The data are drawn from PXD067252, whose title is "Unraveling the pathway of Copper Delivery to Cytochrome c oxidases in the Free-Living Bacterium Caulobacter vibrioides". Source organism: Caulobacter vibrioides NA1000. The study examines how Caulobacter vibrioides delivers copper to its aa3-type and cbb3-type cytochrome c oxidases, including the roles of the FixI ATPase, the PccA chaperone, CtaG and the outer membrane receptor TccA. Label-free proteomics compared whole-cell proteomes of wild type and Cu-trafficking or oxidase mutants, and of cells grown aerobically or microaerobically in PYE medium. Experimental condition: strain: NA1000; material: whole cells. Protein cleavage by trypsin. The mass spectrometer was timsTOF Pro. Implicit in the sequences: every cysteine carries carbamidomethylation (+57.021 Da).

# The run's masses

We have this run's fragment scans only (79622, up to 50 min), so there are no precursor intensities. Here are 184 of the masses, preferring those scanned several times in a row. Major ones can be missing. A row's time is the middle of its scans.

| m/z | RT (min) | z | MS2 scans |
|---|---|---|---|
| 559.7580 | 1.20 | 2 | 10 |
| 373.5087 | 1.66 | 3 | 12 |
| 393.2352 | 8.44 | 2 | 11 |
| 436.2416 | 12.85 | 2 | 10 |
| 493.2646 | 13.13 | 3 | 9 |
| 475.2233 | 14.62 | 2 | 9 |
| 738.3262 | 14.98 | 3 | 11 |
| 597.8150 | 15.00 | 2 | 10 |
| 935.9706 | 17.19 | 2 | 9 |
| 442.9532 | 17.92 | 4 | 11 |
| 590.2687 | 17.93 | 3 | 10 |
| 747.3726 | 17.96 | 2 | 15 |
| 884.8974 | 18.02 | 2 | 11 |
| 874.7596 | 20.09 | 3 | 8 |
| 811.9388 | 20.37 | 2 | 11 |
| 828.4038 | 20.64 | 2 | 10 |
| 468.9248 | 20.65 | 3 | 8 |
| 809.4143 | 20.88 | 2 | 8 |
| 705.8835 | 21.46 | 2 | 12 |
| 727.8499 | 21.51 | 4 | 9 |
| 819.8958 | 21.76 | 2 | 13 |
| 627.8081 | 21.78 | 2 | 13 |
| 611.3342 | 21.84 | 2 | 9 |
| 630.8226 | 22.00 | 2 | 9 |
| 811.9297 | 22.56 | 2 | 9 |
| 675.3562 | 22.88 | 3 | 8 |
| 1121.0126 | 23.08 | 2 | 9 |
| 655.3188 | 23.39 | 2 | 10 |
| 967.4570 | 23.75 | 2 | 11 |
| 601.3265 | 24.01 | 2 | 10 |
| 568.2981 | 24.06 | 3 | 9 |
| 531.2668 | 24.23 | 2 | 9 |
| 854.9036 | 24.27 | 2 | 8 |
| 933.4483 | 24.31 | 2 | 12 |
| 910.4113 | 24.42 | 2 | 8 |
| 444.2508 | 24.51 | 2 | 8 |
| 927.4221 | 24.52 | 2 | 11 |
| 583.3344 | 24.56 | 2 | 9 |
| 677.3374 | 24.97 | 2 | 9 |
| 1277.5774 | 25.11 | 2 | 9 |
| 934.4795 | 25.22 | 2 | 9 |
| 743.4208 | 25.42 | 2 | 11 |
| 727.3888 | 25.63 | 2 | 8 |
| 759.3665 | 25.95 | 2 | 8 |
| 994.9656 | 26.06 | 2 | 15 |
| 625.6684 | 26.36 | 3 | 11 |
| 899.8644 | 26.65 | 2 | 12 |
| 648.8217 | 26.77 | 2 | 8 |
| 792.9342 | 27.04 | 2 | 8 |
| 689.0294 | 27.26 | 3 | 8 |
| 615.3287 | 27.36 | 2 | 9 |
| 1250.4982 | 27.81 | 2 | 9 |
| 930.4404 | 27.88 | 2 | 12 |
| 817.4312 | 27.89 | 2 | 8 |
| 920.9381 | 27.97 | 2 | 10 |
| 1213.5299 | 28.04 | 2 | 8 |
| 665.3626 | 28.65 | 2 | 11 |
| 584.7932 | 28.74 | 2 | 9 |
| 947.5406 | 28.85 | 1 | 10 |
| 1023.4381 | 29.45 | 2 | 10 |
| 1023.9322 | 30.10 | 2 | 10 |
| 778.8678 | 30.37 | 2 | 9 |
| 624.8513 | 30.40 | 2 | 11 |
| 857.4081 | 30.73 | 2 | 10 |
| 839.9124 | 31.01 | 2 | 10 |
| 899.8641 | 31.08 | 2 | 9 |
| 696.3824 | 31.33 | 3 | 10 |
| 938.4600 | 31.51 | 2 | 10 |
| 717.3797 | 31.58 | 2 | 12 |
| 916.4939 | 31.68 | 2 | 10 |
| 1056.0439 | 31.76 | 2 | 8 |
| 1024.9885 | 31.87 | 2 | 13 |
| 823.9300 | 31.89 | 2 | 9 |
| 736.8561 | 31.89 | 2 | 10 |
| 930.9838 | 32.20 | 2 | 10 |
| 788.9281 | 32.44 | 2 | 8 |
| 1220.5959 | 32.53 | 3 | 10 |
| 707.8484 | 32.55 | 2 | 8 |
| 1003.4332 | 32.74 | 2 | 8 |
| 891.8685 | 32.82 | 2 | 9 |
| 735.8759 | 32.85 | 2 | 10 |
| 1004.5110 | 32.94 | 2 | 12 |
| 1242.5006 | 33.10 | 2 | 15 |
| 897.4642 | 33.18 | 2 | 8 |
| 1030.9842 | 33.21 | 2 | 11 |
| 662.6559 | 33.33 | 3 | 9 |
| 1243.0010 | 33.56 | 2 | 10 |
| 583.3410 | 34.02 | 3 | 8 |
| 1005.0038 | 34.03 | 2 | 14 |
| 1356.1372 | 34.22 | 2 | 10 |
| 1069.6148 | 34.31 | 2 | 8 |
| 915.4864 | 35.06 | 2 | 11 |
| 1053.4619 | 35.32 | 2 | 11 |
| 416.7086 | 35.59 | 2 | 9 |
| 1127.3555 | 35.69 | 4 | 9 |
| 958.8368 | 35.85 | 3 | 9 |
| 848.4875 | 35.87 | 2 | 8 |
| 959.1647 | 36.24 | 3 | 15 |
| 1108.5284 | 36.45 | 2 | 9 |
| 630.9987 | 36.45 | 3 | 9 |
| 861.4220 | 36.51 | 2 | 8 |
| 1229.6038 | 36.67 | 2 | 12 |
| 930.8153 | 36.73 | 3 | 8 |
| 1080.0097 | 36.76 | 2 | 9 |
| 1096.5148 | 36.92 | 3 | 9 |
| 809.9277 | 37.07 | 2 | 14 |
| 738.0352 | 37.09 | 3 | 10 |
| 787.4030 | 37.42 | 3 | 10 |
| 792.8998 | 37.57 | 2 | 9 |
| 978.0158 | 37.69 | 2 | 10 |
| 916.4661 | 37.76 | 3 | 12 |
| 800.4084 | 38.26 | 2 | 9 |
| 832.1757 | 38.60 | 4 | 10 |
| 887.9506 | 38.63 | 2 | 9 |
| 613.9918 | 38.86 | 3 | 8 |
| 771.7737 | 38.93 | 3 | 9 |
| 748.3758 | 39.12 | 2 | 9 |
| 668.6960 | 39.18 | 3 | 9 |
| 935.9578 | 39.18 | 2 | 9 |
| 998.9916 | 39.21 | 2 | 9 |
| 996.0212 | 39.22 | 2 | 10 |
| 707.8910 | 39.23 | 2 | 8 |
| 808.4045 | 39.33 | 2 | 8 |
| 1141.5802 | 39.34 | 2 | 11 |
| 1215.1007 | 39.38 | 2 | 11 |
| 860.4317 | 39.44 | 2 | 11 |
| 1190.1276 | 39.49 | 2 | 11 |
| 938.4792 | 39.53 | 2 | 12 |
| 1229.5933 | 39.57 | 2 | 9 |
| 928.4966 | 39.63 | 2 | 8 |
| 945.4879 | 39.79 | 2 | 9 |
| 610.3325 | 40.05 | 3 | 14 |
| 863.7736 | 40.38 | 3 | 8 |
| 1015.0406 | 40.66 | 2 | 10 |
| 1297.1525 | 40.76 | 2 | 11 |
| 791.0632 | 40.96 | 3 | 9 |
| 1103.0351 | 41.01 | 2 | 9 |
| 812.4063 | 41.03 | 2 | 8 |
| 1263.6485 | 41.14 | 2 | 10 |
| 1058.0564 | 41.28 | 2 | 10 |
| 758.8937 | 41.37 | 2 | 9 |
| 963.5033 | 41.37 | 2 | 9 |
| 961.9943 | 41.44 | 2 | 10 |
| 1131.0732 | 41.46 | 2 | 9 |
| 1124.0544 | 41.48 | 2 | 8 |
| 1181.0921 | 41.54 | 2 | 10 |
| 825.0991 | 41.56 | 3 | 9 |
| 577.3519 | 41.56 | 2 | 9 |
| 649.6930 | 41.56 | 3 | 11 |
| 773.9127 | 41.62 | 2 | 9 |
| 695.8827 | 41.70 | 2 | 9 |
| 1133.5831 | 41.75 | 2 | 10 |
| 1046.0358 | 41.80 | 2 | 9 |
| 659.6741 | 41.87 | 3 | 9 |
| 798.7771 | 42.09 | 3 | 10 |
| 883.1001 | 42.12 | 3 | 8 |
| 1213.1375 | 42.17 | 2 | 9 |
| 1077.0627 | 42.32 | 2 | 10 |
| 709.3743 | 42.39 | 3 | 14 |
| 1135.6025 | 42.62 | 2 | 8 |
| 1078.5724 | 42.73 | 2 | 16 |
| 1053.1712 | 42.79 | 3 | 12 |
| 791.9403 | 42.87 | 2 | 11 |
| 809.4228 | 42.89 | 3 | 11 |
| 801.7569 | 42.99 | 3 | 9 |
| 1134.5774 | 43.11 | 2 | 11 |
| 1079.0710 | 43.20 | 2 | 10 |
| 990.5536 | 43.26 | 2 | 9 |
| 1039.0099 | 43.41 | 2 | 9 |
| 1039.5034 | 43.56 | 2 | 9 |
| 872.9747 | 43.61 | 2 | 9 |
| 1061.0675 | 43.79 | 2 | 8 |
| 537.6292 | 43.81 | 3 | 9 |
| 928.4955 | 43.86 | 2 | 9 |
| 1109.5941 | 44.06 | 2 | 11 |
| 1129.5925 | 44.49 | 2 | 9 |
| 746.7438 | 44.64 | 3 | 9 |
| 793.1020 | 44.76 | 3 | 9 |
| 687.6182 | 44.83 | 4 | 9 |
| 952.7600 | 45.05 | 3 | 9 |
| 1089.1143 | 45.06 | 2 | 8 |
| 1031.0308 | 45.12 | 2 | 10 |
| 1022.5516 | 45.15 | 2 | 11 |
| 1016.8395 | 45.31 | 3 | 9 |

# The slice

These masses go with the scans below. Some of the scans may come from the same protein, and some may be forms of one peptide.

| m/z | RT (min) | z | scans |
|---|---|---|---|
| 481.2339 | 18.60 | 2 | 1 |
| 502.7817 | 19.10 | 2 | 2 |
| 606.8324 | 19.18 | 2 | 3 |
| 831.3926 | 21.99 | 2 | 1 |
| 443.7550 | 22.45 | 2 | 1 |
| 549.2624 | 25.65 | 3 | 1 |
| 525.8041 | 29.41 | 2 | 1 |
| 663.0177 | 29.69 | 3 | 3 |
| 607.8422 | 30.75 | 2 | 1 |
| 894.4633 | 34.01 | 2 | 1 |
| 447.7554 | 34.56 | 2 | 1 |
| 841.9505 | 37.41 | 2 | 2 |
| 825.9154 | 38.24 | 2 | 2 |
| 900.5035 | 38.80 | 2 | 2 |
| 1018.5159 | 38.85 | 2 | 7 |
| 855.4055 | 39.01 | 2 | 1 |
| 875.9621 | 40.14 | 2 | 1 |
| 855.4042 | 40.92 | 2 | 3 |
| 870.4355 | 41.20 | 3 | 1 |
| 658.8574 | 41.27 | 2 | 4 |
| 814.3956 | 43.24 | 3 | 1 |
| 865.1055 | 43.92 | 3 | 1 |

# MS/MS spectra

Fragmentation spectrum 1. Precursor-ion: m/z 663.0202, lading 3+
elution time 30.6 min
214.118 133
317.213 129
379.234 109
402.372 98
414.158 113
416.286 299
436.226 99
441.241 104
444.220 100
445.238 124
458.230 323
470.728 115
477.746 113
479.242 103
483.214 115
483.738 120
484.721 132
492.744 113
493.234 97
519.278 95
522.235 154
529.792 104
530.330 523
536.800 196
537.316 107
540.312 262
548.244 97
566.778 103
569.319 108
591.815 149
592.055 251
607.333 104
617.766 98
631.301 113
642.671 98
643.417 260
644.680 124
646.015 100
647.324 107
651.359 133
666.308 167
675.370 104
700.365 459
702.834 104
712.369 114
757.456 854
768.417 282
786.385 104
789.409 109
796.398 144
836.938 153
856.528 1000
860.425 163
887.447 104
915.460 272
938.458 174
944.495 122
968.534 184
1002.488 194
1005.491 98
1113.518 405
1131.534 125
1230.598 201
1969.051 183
Matched peaks: y3 +VAK = 317.21 | y4 +V = 416.29 | y5 +N = 530.33 | y6 +L = 643.42 | y7 +N = 757.46 | y7^2 = 379.23 | y8 +V = 856.53 | y10^2 +SE = 536.80 | b5 = 458.23 | b7 +IE = 700.37 | b10 +GGT = 915.46 | b11 +S = 1002.49 | b12 +E = 1131.53 | b13 +V = 1230.60 | b16^2 +NLN = 786.39 | y9-NH3 = 968.53 | y12-NH3^2 = 607.33 | b9-H2O = 796.40 | b11-H2O^2 = 492.74 | b11-NH3^2 = 493.23 | b12-H2O = 1113.52 | int(VN) = 214.12
Candidate peptides:
#1 AKGNSIEGGTSEVNLNVVAK, 0.99
From: Acyl-CoA dehydrogenase (CCNA_02128, A0A0H3CB66)

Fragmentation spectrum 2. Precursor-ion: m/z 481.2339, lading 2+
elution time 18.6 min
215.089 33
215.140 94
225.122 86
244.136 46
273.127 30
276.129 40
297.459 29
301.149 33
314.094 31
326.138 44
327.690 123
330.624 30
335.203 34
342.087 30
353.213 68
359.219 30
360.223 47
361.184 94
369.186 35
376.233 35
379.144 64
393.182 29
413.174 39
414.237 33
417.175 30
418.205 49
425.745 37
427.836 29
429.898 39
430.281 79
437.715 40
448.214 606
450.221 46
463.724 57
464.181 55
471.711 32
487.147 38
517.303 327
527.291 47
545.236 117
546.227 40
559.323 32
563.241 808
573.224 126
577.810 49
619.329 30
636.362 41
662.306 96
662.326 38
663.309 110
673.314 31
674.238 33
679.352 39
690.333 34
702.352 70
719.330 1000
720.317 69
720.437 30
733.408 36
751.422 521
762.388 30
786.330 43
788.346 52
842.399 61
Matched peaks: y3 +EGR = 361.18 | y4 +S = 448.21 | y5 +D = 563.24 | y6 +V = 662.31 | y7 +G = 719.33 | b2-H2O = 225.12 | a2 = 215.14
Candidate peptides:
#1 ELGVDSEGR, 0.99
From: Acyl-CoA dehydrogenase (CCNA_02128, A0A0H3CB66)

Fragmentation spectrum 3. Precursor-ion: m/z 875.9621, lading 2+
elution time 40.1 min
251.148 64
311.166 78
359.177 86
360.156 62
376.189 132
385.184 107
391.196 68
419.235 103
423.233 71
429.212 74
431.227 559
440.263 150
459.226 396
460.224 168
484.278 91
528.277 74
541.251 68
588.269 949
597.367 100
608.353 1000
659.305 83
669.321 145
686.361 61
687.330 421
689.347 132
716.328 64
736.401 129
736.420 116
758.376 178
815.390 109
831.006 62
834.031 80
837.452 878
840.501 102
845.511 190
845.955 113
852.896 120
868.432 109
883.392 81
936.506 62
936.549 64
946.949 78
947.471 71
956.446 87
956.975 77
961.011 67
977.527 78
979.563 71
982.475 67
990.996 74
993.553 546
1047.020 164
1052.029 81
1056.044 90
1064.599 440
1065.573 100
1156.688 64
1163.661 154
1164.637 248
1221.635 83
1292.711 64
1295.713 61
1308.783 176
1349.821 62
Matched peaks: y4 = 440.26 | y6 +PA = 608.35 | y8 +TQ = 837.45 | y8^2 = 419.24 | y10 +GV = 993.55 | y11 +A = 1064.60 | y12 +V = 1163.66 | y13 +E = 1292.71 | b3 +(pyro)-QTF = 360.16 | b4 +V = 459.23 | b5 +E = 588.27 | b6 +V = 687.33 | b7 +A = 758.38 | b8 +G = 815.39 | y4-NH3 = 423.23 | b6-H2O = 669.32 | int(FVE) = 376.19
Candidate peptides:
#1 (pyro)-QTFVEVAGVTQPAPAPR, 0.99
From: Alpha-methylacyl-CoA racemase (CCNA_01917, A0A0H3C7Q8)

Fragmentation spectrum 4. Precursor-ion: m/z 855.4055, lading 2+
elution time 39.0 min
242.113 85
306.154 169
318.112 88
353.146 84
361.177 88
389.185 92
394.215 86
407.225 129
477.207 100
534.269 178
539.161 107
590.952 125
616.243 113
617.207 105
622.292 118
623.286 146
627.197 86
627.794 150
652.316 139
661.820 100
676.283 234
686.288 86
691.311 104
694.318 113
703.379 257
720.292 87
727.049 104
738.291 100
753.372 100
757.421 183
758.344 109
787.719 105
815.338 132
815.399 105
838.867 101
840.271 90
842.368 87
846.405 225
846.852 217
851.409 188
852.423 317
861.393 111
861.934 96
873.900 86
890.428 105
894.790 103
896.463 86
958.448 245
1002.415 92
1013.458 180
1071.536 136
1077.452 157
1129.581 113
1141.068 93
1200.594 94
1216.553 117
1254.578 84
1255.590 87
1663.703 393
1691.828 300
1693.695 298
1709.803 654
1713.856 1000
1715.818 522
Matched peaks: y2 +MR = 306.15 | y4 +VE = 534.27 | y7 +M(ox)AV = 851.41 | b4 = 389.19 | y11-H2O^2 = 652.32 | b8-NH3 = 842.37 | precursor-H2O^2 = 846.41 | precursor = 1709.80
Candidate peptides:
#1 GMTVEQNVM(ox)AVVEMR, 0.90
From: Lipopolysaccharide export system ATP-binding protein LptB (CCNA_03714, A0A0H3CCX7)

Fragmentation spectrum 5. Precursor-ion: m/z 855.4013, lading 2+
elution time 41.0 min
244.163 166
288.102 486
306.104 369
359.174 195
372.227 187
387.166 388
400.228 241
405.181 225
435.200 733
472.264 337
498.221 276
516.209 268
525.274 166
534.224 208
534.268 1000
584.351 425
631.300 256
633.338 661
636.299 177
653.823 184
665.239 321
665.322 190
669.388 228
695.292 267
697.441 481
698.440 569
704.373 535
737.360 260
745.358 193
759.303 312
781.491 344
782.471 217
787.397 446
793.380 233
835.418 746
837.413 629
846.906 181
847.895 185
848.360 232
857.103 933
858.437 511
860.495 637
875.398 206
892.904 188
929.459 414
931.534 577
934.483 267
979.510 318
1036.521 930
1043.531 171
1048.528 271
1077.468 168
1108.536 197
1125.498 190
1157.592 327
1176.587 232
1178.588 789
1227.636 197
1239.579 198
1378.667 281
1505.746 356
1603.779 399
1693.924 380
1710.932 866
Matched peaks: y3 +EMR = 435.20 | y4 +V = 534.27 | y5 +V = 633.34 | y6 +A = 704.37 | y7 +M = 835.42 | y8 +V = 934.48 | y9 +N = 1048.53 | y10 +Q = 1176.59 | y13 +TVE = 1505.75 | b4 = 405.18 | b5 +E = 534.22 | b8 +QNV = 875.40 | b10 +MA = 1077.47 | b3-H2O = 288.10 | b4-H2O = 387.17 | b5-H2O = 516.21 | b7-NH3 = 759.30
Candidate peptides:
#1 GM(ox)TVEQNVMAVVEMR, 0.99
From: Lipopolysaccharide export system ATP-binding protein LptB (CCNA_03714, A0A0H3CCX7)
Probable co-eluting peptide: YQADGELAYILAPQR, 2+, precursor 854.44. Ions: y3 = 400.23 | y5 = 584.35 | y6 = 697.44 | y7 = 860.50 | y8 = 931.53

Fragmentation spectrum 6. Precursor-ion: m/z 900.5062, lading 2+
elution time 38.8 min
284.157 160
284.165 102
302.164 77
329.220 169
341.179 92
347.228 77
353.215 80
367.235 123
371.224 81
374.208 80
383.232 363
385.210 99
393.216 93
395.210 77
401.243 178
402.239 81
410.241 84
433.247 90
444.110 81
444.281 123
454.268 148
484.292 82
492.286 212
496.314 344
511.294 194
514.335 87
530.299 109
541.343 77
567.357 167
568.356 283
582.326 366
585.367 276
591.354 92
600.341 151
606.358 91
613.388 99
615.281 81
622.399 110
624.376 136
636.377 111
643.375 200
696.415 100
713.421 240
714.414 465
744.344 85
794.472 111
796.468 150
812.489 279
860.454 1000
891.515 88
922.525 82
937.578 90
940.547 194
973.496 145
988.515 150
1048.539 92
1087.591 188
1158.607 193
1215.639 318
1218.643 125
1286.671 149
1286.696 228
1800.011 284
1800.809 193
Matched peaks: y3 +M(ox)VK = 393.22 | y4 +V = 492.29 | y5 +V = 591.35 | y8 +PGD = 860.45 | y9 +Q = 988.52 | y10 +V = 1087.59 | y11 +A = 1158.61 | y12 +G = 1215.64 | y13 +A = 1286.67 | b4 = 401.24 | b6 +LA = 585.37 | b8 +GA = 713.42 | b9 +V = 812.49 | b10 +Q = 940.55 | y3-CH4SO = 329.22 | b3-H2O = 284.16 | b4-H2O = 383.23 | b5-H2O = 496.31 | b6-H2O = 567.36 | b7-H2O = 624.38 | b9-H2O = 794.47 | b10-H2O = 922.53 | int(PGDVVM(ox)) = 615.28
Candidate peptides:
#1 LTSVLAGAVQPGDVVM(ox)VK, 0.99
From: UDP-N-acetylmuramoyl-tripeptide--D-alanyl-D-alanine ligase (murF, A0A0H3C9K8)

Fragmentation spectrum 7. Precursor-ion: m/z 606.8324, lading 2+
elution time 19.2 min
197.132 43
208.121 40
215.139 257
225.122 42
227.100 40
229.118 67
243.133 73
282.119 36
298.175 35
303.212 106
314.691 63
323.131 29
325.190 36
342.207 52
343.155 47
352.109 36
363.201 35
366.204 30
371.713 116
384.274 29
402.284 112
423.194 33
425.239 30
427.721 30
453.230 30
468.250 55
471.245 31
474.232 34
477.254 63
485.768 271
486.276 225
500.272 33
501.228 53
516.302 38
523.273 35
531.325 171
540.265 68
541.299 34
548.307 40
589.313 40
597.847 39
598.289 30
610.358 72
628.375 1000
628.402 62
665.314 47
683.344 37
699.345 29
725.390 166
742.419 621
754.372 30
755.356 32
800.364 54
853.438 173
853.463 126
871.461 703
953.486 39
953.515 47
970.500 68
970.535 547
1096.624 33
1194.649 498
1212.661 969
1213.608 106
Matched peaks: y2 +KR = 303.21 | y3 +V = 402.28 | y4 +E = 531.33 | y5 +P = 628.38 | y5^2 = 314.69 | y6 +N = 742.42 | y6^2 = 371.71 | y7 +E = 871.46 | y8 +V = 970.54 | y8^2 = 485.77 | b2 +EI = 243.13 | b4 +VE = 471.25 | y6-NH3 = 725.39 | y6-NH3^2 = 363.20 | y7-NH3^2 = 427.72 | y8-NH3^2 = 477.25 | b2-H2O = 225.12 | b4-H2O = 453.23 | b6-NH3 = 665.31 | a2 = 215.14 | precursor = 1212.66 | int(PE) = 227.10 | int(VE) = 229.12
Candidate peptides:
#1 EIVENPEVKR, 0.99
From: Lipopolysaccharide export system ATP-binding protein LptB (CCNA_03714, A0A0H3CCX7)

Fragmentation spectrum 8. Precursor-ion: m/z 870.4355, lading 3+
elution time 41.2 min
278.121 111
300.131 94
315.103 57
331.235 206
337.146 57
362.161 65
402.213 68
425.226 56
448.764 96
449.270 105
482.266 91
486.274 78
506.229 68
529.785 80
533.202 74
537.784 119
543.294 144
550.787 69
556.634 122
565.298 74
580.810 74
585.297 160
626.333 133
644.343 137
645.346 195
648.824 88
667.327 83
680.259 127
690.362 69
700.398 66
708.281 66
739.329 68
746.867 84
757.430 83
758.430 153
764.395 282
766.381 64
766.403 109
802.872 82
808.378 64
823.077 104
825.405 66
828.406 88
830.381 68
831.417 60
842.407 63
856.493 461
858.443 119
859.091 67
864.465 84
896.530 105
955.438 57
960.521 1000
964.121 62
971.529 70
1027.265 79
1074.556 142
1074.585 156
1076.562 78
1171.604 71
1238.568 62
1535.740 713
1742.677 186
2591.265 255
Matched peaks: y3 +ALK = 331.24 | y7 = 764.40 | y9 +PV = 960.52 | y10 +N = 1074.56 | y10^2 = 537.78 | b6 = 543.29 | b7 +T = 644.34 | b8 +L = 757.43 | b9 +V = 856.49 | b10 +D = 971.53 | b15 = 1535.74 | y7-CH4SO = 700.40 | y14-NH3^2 = 746.87 | b7-H2O = 626.33 | int(NAN) = 300.13
Candidate peptides:
#1 IPGGAFTLVDESYNANPVSM(ox)QAALK, 0.90
From: UDP-N-acetylmuramoyl-tripeptide--D-alanyl-D-alanine ligase (murF, A0A0H3C9K8)

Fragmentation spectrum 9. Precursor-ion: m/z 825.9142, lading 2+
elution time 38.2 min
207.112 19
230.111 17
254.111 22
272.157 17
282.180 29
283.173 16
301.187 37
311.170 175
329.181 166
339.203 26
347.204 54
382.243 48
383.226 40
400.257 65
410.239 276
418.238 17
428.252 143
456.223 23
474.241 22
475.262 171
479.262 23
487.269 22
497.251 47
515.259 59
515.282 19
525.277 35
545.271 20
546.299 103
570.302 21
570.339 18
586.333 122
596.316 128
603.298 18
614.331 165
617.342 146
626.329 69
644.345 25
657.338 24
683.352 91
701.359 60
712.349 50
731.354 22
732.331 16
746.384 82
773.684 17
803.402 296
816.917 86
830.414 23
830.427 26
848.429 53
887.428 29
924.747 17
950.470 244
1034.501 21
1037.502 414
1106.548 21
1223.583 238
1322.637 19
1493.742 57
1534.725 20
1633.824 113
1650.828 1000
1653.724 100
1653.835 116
Matched peaks: y3 +TAR = 347.20 | y4 +A = 418.24 | y5 +G = 475.26 | y6 +A = 546.30 | y7 +A = 617.34 | y8 +E = 746.38 | y9 +G = 803.40 | y10 +F = 950.47 | y11 +S = 1037.50 | y12 +W = 1223.58 | y13 +V = 1322.64 | y14^2 +T = 712.35 | b4 = 329.18 | b5 +V = 428.25 | b6 +W = 614.33 | b7 +S = 701.36 | b8 +F = 848.43 | b10 +GE = 1034.50 | y12-H2O^2 = 603.30 | y16-NH3 = 1534.73 | b4-H2O = 311.17 | b5-H2O = 410.24 | b6-H2O = 596.32 | b7-H2O = 683.35 | b8-H2O = 830.41 | a4 = 301.19 | a5 = 400.26 | a6 = 586.33 | precursor-H2O^2 = 816.92 | precursor = 1650.83
Candidate peptides:
#1 VGATVWSFGEAAGATAR, 0.99
From: UDP-N-acetylmuramoyl-tripeptide--D-alanyl-D-alanine ligase (murF, A0A0H3C9K8)

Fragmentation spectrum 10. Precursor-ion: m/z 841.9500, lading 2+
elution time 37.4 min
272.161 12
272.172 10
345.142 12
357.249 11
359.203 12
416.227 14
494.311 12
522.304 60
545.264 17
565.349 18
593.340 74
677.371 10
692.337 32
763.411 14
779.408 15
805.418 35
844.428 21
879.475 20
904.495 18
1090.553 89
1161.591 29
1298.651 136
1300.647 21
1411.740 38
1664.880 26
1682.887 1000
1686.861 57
Matched peaks: y2 +PR = 272.17 | y3 +S = 359.20 | y4 +G = 416.23 | y5 +E = 545.26 | y6 +F = 692.34 | y7 +L = 805.42 | y8 +V = 904.50 | y10 +GE = 1090.55 | y11 +A = 1161.59 | y12 +H = 1298.65 | b3 +ASI = 272.16 | b5 +IH = 522.30 | b6 +A = 593.34 | b8 +GE = 779.41 | b14 = 1411.74 | a5 = 494.31 | a6 = 565.35 | precursor = 1682.89
Candidate peptides:
#1 ASIIHAGEVLFEGSPR, 0.99
From: Lipopolysaccharide export system ATP-binding protein LptB (CCNA_03714, A0A0H3CCX7)

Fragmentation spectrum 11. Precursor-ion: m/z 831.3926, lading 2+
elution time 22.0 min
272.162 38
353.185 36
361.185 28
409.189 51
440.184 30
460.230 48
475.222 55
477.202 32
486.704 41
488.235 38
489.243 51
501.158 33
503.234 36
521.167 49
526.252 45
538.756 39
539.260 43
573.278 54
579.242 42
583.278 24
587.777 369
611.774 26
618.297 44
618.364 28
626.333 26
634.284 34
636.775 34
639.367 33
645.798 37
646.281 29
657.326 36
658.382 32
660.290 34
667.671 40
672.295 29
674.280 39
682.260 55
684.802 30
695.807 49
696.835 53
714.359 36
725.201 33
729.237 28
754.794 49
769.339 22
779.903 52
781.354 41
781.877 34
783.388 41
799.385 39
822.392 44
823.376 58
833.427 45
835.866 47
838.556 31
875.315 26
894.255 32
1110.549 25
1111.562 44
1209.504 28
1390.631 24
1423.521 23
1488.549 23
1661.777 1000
Matched peaks: y3 +M(ox)SR = 409.19 | y7^2 = 475.22 | y9^2 +PQ = 587.78 | y11 +TD = 1390.63 | y11^2 = 695.81 | b3 +TGI = 272.16 | b5 +TD = 488.24 | y9-CH4SO = 1110.55 | y10-NH3^2 = 636.78 | b11-H2O^2 = 618.30 | precursor-H2O^2 = 822.39 | precursor = 1661.78
Candidate peptides:
#1 TGITDPQFQHQM(ox)SR, 0.85
From: Alpha-methylacyl-CoA racemase (CCNA_01917, A0A0H3C7Q8)

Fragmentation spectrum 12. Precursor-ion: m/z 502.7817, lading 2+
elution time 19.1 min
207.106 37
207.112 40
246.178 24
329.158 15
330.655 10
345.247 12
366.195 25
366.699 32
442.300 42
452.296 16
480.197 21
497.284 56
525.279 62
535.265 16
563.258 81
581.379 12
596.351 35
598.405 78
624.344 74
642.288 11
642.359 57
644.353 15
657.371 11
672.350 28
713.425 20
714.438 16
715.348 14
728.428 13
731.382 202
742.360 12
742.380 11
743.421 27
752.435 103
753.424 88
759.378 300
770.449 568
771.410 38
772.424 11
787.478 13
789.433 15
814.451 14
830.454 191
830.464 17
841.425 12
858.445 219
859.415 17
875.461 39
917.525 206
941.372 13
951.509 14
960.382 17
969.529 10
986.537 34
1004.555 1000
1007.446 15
Matched peaks: y2 +VK = 246.18 | y3 +V = 345.25 | y4 +P = 442.30 | y5 +R = 598.41 | y6 +D = 713.43 | y7 +G = 770.45 | y8 +F = 917.53 | b5 = 563.26 | b6^2 +P = 330.66 | b7 +V = 759.38 | b8 +V = 858.45 | y5-NH3 = 581.38 | y7-H2O = 752.44 | y7-NH3 = 753.42 | b6-H2O = 642.29 | b7-NH3 = 742.36 | b8-NH3 = 841.43 | a2 = 207.11 | a7 = 731.38 | a8 = 830.45 | precursor = 1004.56 | int(GDR) = 329.16 | int(RPVV) = 452.30
Candidate peptides:
#1 SFGDRPVVK, 0.99
From: Lipopolysaccharide export system ATP-binding protein LptB (CCNA_03714, A0A0H3CCX7)

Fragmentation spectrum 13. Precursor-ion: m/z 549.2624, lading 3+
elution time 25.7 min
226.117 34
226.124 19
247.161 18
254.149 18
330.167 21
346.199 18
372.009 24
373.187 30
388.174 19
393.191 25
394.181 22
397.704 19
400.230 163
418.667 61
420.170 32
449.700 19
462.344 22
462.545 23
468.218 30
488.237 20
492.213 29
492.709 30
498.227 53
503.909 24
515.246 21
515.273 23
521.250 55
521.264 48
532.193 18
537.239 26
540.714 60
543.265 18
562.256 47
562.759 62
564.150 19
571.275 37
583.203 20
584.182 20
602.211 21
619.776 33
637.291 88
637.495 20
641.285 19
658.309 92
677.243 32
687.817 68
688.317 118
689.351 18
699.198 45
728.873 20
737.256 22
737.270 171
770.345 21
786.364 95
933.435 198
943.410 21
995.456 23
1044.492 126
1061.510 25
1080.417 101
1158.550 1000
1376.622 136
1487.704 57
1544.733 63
Compared with scan 11, the neutral mass is about 16.01 Da lighter. Recurring here: scan 11's b5. Moved by the same mass, divided by the ion's charge: scan 11's y3 to 393.19, y11^2 to 687.82.
Matched peaks: y3 +MSR = 393.19 | y4 +Q = 521.25 | y5 +H = 658.31 | y6 +Q = 786.36 | y7 +F = 933.44 | y9 +PQ = 1158.55 | y10^2 +D = 637.29 | y11^2 +T = 687.82 | y12 +I = 1487.70 | y13 +G = 1544.73 | b5 = 488.24 | y5-NH3 = 641.29 | b3-H2O = 254.15 | precursor-H2O^3 = 543.27 | int(PQ) = 226.12 | int(ITD) = 330.17 | int(PQF) = 373.19 | int(QHQ) = 394.18
Candidate peptides:
#1 TGITDPQFQHQMSR, 0.99
From: Alpha-methylacyl-CoA racemase (CCNA_01917, A0A0H3C7Q8)

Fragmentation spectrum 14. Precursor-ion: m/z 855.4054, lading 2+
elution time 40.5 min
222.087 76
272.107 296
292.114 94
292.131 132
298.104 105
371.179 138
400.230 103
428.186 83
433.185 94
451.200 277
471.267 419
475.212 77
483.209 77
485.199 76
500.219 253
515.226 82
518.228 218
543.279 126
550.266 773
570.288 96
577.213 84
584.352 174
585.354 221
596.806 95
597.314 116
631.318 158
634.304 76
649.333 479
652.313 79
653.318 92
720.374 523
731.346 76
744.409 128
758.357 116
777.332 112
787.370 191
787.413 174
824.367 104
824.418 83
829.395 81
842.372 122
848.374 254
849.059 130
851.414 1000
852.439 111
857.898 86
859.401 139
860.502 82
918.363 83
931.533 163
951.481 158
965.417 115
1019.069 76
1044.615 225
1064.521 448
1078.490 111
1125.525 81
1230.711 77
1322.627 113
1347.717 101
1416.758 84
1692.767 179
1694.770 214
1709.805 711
Matched peaks: y3 +EM(ox)R = 451.20 | y4 +V = 550.27 | y5 +V = 649.33 | y6 +A = 720.37 | y7 +M = 851.41 | y9 +NV = 1064.52 | b5 = 518.23 | b8 +QNV = 859.40 | y3-H2O = 433.19 | y5-H2O = 631.32 | y7-CH4SO = 787.41 | y11-H2O^2 = 652.31 | b3-H2O = 272.11 | b4-H2O = 371.18 | b5-H2O = 500.22 | b8-NH3 = 842.37 | precursor = 1709.81
Candidate peptides:
#1 GMTVEQNVMAVVEM(ox)R, 0.99
From: Lipopolysaccharide export system ATP-binding protein LptB (CCNA_03714, A0A0H3CCX7)
Probable co-eluting peptide: YQADGELAYILAPQR, 2+, precursor 854.44. Ions: b2 = 292.13 | y3 = 400.23 | y4 = 471.27 | y5 = 584.35 | y7 = 860.50 | y8 = 931.53 | y13 = 1416.76

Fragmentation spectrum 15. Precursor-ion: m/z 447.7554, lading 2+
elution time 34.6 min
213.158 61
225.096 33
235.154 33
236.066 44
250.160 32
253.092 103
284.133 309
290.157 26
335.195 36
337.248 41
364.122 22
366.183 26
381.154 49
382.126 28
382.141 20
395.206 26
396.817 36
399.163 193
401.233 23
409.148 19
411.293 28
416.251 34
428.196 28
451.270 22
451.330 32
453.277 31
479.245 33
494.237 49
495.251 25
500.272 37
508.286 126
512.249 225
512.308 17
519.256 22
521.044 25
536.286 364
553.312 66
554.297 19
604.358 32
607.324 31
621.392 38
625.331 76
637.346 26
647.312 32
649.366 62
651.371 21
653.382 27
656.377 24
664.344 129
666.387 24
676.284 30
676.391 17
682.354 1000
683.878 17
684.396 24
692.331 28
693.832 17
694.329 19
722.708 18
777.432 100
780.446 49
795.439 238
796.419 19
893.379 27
Matched peaks: y2 +HQ = 284.13 | y3 +D = 399.16 | y4 +L = 512.25 | y5 +L = 625.33 | y6 +G = 682.35 | y7 +L = 795.44 | b2 +VL = 213.16 | y3-H2O = 381.15 | y3-NH3 = 382.14 | y4-H2O = 494.24 | y5-H2O = 607.32 | y6-H2O = 664.34 | y7-H2O = 777.43 | int(DH-CO) = 225.10 | int(DH) = 253.09
Candidate peptides:
#1 VLGLLDHQ, 0.99
From: Acyl-CoA dehydrogenase (CCNA_02128, A0A0H3CB66)

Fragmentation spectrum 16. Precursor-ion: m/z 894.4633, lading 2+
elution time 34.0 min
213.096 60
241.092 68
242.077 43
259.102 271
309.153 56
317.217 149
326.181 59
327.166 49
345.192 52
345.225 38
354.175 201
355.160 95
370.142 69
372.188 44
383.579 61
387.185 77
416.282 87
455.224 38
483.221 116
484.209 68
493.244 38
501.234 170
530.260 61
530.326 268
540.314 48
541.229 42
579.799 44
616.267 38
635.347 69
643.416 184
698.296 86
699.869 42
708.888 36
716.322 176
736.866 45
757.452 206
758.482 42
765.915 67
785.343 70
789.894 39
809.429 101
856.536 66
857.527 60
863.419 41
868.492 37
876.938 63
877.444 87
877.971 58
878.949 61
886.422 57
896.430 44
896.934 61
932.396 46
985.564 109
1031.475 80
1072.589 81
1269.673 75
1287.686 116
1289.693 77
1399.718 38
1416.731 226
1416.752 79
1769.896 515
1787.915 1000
Compared with scan 1, this peptide measures about 199.13 Da lighter. The peaks in common include that scan's y3, y4, y5, y6, y7 and y8. Moved by the same mass: that scan's b5 to 259.10 (b3 here), b7 to 501.23 (b5 here), b10 to 716.32 (b8 here), b12 to 932.40 (b10 here), b13 to 1031.48 (b11 here).
Matched peaks: y3 +VAK = 317.22 | y4 +V = 416.28 | y5 +N = 530.33 | y6 +L = 643.42 | y7 +N = 757.45 | y8 +V = 856.54 | y9 +E = 985.56 | y10 +S = 1072.59 | y13 +GGT = 1287.69 | y14 +E = 1416.73 | b3 +GNS = 259.10 | b4 +I = 372.19 | b5 +E = 501.23 | b8 +GGT = 716.32 | b10 +SE = 932.40 | b11 +V = 1031.48 | y13-H2O = 1269.67 | y13-H2O^2 = 635.35 | y14-NH3 = 1399.72 | y14-H2O^2 = 699.87 | b3-H2O = 241.09 | b3-NH3 = 242.08 | b4-H2O = 354.18 | b4-NH3 = 355.16 | b5-H2O = 483.22 | b5-NH3 = 484.21 | b6-NH3 = 541.23 | b9-H2O = 785.34 | precursor = 1787.92 | int(SIEG) = 387.19
Candidate peptides:
#1 GNSIEGGTSEVNLNVVAK, 0.99
From: Acyl-CoA dehydrogenase (CCNA_02128, A0A0H3CB66)

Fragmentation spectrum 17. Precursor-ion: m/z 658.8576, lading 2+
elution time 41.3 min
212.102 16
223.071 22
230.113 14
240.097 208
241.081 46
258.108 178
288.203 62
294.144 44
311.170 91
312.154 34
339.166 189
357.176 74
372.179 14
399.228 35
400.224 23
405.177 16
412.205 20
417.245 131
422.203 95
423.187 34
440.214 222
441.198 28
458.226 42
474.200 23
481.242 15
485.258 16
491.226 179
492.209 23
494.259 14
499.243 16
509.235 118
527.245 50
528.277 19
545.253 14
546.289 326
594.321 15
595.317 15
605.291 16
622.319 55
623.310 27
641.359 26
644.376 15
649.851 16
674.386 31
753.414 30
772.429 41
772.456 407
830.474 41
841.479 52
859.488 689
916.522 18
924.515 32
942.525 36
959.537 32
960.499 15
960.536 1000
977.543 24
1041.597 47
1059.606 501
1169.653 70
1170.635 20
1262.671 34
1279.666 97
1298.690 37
Matched peaks: y2 +LR = 288.20 | y3 +E = 417.25 | y4 +E = 546.29 | y6 +IL = 772.46 | y7 +S = 859.49 | y8 +T = 960.54 | y9 +V = 1059.61 | b2 +EQ = 258.11 | b3 +V = 357.18 | b4 +T = 458.23 | b5 +S = 545.25 | y4-H2O = 528.28 | y5-H2O = 641.36 | y7-H2O = 841.48 | y8-H2O = 942.53 | y9-H2O = 1041.60 | y10-H2O = 1169.65 | y10-NH3 = 1170.64 | b2-H2O = 240.10 | b2-NH3 = 241.08 | b3-H2O = 339.17 | b4-H2O = 440.21 | b4-NH3 = 441.20 | b5-H2O = 527.25 | b7-H2O = 753.41 | a2 = 230.11 | precursor-H2O^2 = 649.85 | int(LEE) = 372.18 | int(ILEE) = 485.26
Candidate peptides:
#1 EQVTSILEELR, 0.99
From: Lipopolysaccharide export system ATP-binding protein LptB (CCNA_03714, A0A0H3CCX7)

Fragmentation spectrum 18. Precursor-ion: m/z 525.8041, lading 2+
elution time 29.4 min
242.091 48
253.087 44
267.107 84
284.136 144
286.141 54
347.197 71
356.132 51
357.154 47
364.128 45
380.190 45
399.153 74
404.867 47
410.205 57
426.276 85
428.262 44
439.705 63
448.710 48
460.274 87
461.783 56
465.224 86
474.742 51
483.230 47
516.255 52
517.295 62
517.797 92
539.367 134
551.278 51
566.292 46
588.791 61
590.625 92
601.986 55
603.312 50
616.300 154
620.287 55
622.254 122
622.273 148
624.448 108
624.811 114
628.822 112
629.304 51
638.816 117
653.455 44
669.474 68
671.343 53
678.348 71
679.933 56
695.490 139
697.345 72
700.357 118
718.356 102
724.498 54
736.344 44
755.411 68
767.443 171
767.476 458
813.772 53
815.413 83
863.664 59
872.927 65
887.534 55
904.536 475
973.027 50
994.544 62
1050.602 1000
Matched peaks: y2 +HQ = 284.14 | b4 = 426.28 | b5 +L = 539.37 | b7 +LD = 767.48 | b8 +H = 904.54 | y2-NH3 = 267.11 | precursor-NH3^2 = 517.30 | precursor = 1050.60
Candidate peptides:
#1 RVLGLLDHQ, 0.99
From: Acyl-CoA dehydrogenase (CCNA_02128, A0A0H3CB66)

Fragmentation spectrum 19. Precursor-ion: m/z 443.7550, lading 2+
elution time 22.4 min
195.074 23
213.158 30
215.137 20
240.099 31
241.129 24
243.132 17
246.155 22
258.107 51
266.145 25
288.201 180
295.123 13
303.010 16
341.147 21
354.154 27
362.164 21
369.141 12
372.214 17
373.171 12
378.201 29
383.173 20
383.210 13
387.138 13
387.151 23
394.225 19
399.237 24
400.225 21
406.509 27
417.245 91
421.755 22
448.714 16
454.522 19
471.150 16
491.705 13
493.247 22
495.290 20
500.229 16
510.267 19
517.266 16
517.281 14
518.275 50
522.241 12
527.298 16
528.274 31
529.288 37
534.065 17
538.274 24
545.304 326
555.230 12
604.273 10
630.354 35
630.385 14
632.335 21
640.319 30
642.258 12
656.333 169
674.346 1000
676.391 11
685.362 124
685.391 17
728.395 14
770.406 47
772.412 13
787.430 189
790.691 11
Matched peaks: y2 +LR = 288.20 | y3 +E = 417.25 | y4 +Q = 545.30 | y5 +E = 674.35 | y6 +L = 787.43 | b2 +VL = 213.16 | y3-H2O = 399.24 | y4-H2O = 527.30 | y4-NH3 = 528.27 | y5-H2O = 656.33 | y6-NH3 = 770.41 | int(LE-CO) = 215.14 | int(EQ-H2O) = 240.10 | int(LE) = 243.13 | int(EQ) = 258.11 | int(EQE-H2O) = 369.14 | int(EQE) = 387.15
Candidate peptides:
#1 VLEQELR, 0.99
From: Acyl-CoA dehydrogenase (CCNA_02128, A0A0H3CB66)

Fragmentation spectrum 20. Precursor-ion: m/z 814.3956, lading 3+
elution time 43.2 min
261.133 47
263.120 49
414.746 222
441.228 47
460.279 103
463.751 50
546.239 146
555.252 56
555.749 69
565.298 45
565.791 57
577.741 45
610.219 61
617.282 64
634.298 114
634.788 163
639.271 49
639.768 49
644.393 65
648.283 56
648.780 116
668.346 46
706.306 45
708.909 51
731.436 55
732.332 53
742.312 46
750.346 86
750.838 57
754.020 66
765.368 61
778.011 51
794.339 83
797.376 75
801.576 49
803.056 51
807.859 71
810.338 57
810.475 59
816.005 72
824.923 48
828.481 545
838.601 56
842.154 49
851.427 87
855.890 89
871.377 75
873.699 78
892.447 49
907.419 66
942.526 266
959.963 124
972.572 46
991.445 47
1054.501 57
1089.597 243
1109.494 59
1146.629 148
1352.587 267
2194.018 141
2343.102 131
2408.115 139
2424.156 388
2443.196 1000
Matched peaks: y4 = 460.28 | y6 +AI = 644.39 | y7 +S = 731.44 | y8 +P = 828.48 | y8^2 = 414.75 | y9 +N = 942.53 | y10 +F = 1089.60 | y11 +G = 1146.63 | b8 = 794.34 | b9 +L = 907.42 | b11 +SD = 1109.49 | b11^2 = 555.25 | b12^2 +W = 648.28 | b13 +G = 1352.59 | b14^2 +F = 750.35 | b16^2 +NP = 855.89 | b19^2 +SAI = 991.45 | y8-H2O = 810.48 | y11-NH3^2 = 565.30 | y16-NH3^2 = 851.43 | b11-H2O^2 = 546.24 | b12-H2O^2 = 639.27 | b12-NH3^2 = 639.77 | b11^2 iso1 = 555.75
Candidate peptides:
#1 IGGHNDEALSDWGFNPSAIEALK, 0.90
From: Alpha-methylacyl-CoA racemase (CCNA_01917, A0A0H3C7Q8)

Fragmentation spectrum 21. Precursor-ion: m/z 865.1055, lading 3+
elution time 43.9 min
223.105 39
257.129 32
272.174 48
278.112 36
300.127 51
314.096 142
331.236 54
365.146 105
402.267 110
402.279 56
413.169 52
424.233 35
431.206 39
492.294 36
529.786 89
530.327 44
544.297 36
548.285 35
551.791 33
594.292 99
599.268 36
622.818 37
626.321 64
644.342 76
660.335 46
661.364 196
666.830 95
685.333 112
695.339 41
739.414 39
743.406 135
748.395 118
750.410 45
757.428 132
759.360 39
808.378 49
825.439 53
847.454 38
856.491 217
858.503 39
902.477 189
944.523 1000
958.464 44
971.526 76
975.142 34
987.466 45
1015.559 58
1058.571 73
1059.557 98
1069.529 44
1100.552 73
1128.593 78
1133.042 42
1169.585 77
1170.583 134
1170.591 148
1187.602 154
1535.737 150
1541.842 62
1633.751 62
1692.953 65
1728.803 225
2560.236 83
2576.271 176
Relative to scan 8, this peptide measures about 15.99 Da lighter. Shared peaks include that scan's b7, b8, b9, b10, b15 and y3. Moved by the same mass, divided by the ion's charge: scan 8's y7 to 748.40, y9 to 944.52, y10 to 1058.57, y10^2 to 529.79.
Matched peaks: y3 +ALK = 331.24 | y4 +A = 402.27 | y5 +Q = 530.33 | y6 +M = 661.36 | y7 +S = 748.40 | y8^2 +V = 424.23 | y9 +P = 944.52 | y10 +N = 1058.57 | y10^2 = 529.79 | b7 = 644.34 | b8 +L = 757.43 | b9 +V = 856.49 | b10 +D = 971.53 | b11 +E = 1100.55 | b12 +S = 1187.60 | b15 +YNA = 1535.74 | y13-NH3^2 = 695.34 | b7-H2O = 626.32 | b8-H2O = 739.41 | b12-H2O = 1169.59 | b17-H2O = 1728.80 | int(YN) = 278.11 | int(NAN) = 300.13 | int(SYN) = 365.15
Candidate peptides:
#1 IPGGAFTLVDESYNANPVSMQAALK, 0.99
From: UDP-N-acetylmuramoyl-tripeptide--D-alanyl-D-alanine ligase (murF, A0A0H3C9K8)
Probable co-eluting peptide: DAPSLDILPALQAM(ox)GAK, 2+, precursor 863.96. Ions: b6 = 599.27 | b8 = 825.44 | y9 = 902.48 | y10 = 1015.56

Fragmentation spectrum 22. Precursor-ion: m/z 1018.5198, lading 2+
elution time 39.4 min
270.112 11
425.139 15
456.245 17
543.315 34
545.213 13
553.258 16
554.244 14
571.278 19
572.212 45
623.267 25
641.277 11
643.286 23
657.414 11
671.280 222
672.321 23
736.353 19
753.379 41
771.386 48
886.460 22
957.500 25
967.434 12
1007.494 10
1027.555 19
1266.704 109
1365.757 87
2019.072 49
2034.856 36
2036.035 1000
Matched peaks: y7 = 657.41 | y15 = 1365.76 | b4 = 425.14 | b5 +F = 572.21 | b6 +V = 671.28 | b9 +PQA = 967.43 | a6 = 643.29 | precursor = 2036.04
Candidate peptides:
#1 DGHDFVPQAVANGAAGVLAAR, 0.90
From: UDP-N-acetylmuramoyl-tripeptide--D-alanyl-D-alanine ligase (murF, A0A0H3C9K8)
Probable co-eluting peptide: QVEVDSLPIVAGQSAPDIAK, 2+, precursor 1019.05. Ions: b4 = 456.25 | y5 = 543.32 | b5 = 571.28 | b7 = 771.39 | y9 = 886.46 | y10 = 957.50 | y13 = 1266.70

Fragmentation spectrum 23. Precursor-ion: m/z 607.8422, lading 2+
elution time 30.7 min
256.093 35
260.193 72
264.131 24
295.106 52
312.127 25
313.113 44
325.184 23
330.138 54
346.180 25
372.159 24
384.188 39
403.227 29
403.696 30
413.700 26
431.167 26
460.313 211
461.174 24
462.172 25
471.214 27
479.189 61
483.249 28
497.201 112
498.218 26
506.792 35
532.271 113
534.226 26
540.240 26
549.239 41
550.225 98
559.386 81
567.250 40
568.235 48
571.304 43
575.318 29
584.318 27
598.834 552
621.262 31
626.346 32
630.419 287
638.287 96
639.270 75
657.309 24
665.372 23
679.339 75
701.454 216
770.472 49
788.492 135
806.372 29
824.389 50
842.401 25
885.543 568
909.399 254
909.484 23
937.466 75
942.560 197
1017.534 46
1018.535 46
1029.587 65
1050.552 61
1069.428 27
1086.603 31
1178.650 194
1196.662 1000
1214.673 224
Matched peaks: y2 +IK = 260.19 | y4 +SI = 460.31 | y5 +V = 559.39 | y6 +A = 630.42 | y7 +A = 701.45 | y8 +S = 788.49 | y9 +P = 885.54 | y10 +G = 942.56 | y11 +S = 1029.59 | y12 +G = 1086.60 | b4 = 330.14 | b10 = 842.40 | y8-H2O = 770.47 | y11-NH3^2 = 506.79 | b3-NH3 = 256.09 | b4-H2O = 312.13 | b4-NH3 = 313.11 | b6-NH3 = 497.20 | b7-H2O = 567.25 | b7-NH3 = 568.24 | b8-H2O = 638.29 | b8-NH3 = 639.27 | b10-H2O = 824.39 | b11-H2O = 937.47 | b12-H2O = 1050.55 | precursor-H2O^2 = 598.83 | precursor = 1214.67
Candidate peptides:
#1 QGSGPSAAVSIIK, 0.99
From: Acyl-CoA dehydrogenase (CCNA_02128, A0A0H3CB66)
Probable co-eluting peptide: FCDDFEVER, 2+, precursor 608.75. Ions: y3 = 403.23 | y4 = 532.27 | y5 = 679.34 | y7 = 909.40 | y8 = 1069.43

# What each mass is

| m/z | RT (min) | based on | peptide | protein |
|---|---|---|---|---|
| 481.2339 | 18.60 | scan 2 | ELGVDSEGR | Acyl-CoA dehydrogenase (A0A0H3CB66) |
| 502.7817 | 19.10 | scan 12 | SFGDRPVVK | Lipopolysaccharide export system ATP-binding protein LptB (A0A0H3CCX7) |
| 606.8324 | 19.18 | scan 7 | EIVENPEVKR | Lipopolysaccharide export system ATP-binding protein LptB (A0A0H3CCX7) |
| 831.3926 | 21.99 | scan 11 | TGITDPQFQHQM(ox)SR | Alpha-methylacyl-CoA racemase (A0A0H3C7Q8) |
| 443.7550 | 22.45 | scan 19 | VLEQELR | Acyl-CoA dehydrogenase (A0A0H3CB66) |
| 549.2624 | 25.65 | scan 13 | TGITDPQFQHQMSR | Alpha-methylacyl-CoA racemase (A0A0H3C7Q8) |
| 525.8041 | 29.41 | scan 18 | RVLGLLDHQ | Acyl-CoA dehydrogenase (A0A0H3CB66) |
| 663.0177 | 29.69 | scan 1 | AKGNSIEGGTSEVNLNVVAK | Acyl-CoA dehydrogenase (A0A0H3CB66) |
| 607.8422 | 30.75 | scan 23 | QGSGPSAAVSIIK | Acyl-CoA dehydrogenase (A0A0H3CB66) |
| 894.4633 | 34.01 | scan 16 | GNSIEGGTSEVNLNVVAK | Acyl-CoA dehydrogenase (A0A0H3CB66) |
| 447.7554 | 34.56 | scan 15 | VLGLLDHQ | Acyl-CoA dehydrogenase (A0A0H3CB66) |
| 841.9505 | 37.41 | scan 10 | ASIIHAGEVLFEGSPR | Lipopolysaccharide export system ATP-binding protein LptB (A0A0H3CCX7) |
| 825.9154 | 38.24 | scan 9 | VGATVWSFGEAAGATAR | murF |
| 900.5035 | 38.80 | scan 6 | LTSVLAGAVQPGDVVM(ox)VK | murF |
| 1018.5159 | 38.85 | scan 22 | DGHDFVPQAVANGAAGVLAAR | murF |
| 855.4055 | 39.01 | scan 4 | GMTVEQNVM(ox)AVVEMR | Lipopolysaccharide export system ATP-binding protein LptB (A0A0H3CCX7) |
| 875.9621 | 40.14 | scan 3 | (pyro)-QTFVEVAGVTQPAPAPR | Alpha-methylacyl-CoA racemase (A0A0H3C7Q8) |
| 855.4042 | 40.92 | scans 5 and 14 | GMTVEQNVMAVVEM(ox)R | Lipopolysaccharide export system ATP-binding protein LptB (A0A0H3CCX7) |
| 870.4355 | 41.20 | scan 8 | IPGGAFTLVDESYNANPVSM(ox)QAALK | murF |
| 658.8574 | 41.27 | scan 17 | EQVTSILEELR | Lipopolysaccharide export system ATP-binding protein LptB (A0A0H3CCX7) |
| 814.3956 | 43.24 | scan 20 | IGGHNDEALSDWGFNPSAIEALK | Alpha-methylacyl-CoA racemase (A0A0H3C7Q8) |
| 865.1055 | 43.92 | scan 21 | IPGGAFTLVDESYNANPVSMQAALK | murF |

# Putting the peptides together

- Scans 1, 2, 15, 16, 18, 19 and 23: 7 peptides of Acyl-CoA dehydrogenase (CCNA_02128, A0A0H3CB66). These scans cover residues 84-90, 276-284, 317-329 and 373-401 of its 401 residues.
- Scans 3, 11, 13 and 20: 3 peptides of Alpha-methylacyl-CoA racemase (CCNA_01917, A0A0H3C7Q8). These scans cover residues 252-265, 317-333 and 348-370 of its 375 residues.
- Scans 4, 5, 7, 10, 12, 14 and 17: 5 peptides of Lipopolysaccharide export system ATP-binding protein LptB (CCNA_03714, A0A0H3CCX7). These scans cover residues 19-27, 99-113, 122-132 and 213-238 of its 252 residues.
- Scans 6, 8, 9, 21 and 22: 4 peptides of UDP-N-acetylmuramoyl-tripeptide--D-alanyl-D-alanine ligase (murF, A0A0H3C9K8). These scans cover residues 49-69, 234-250, 325-349 and 422-439 of its 462 residues.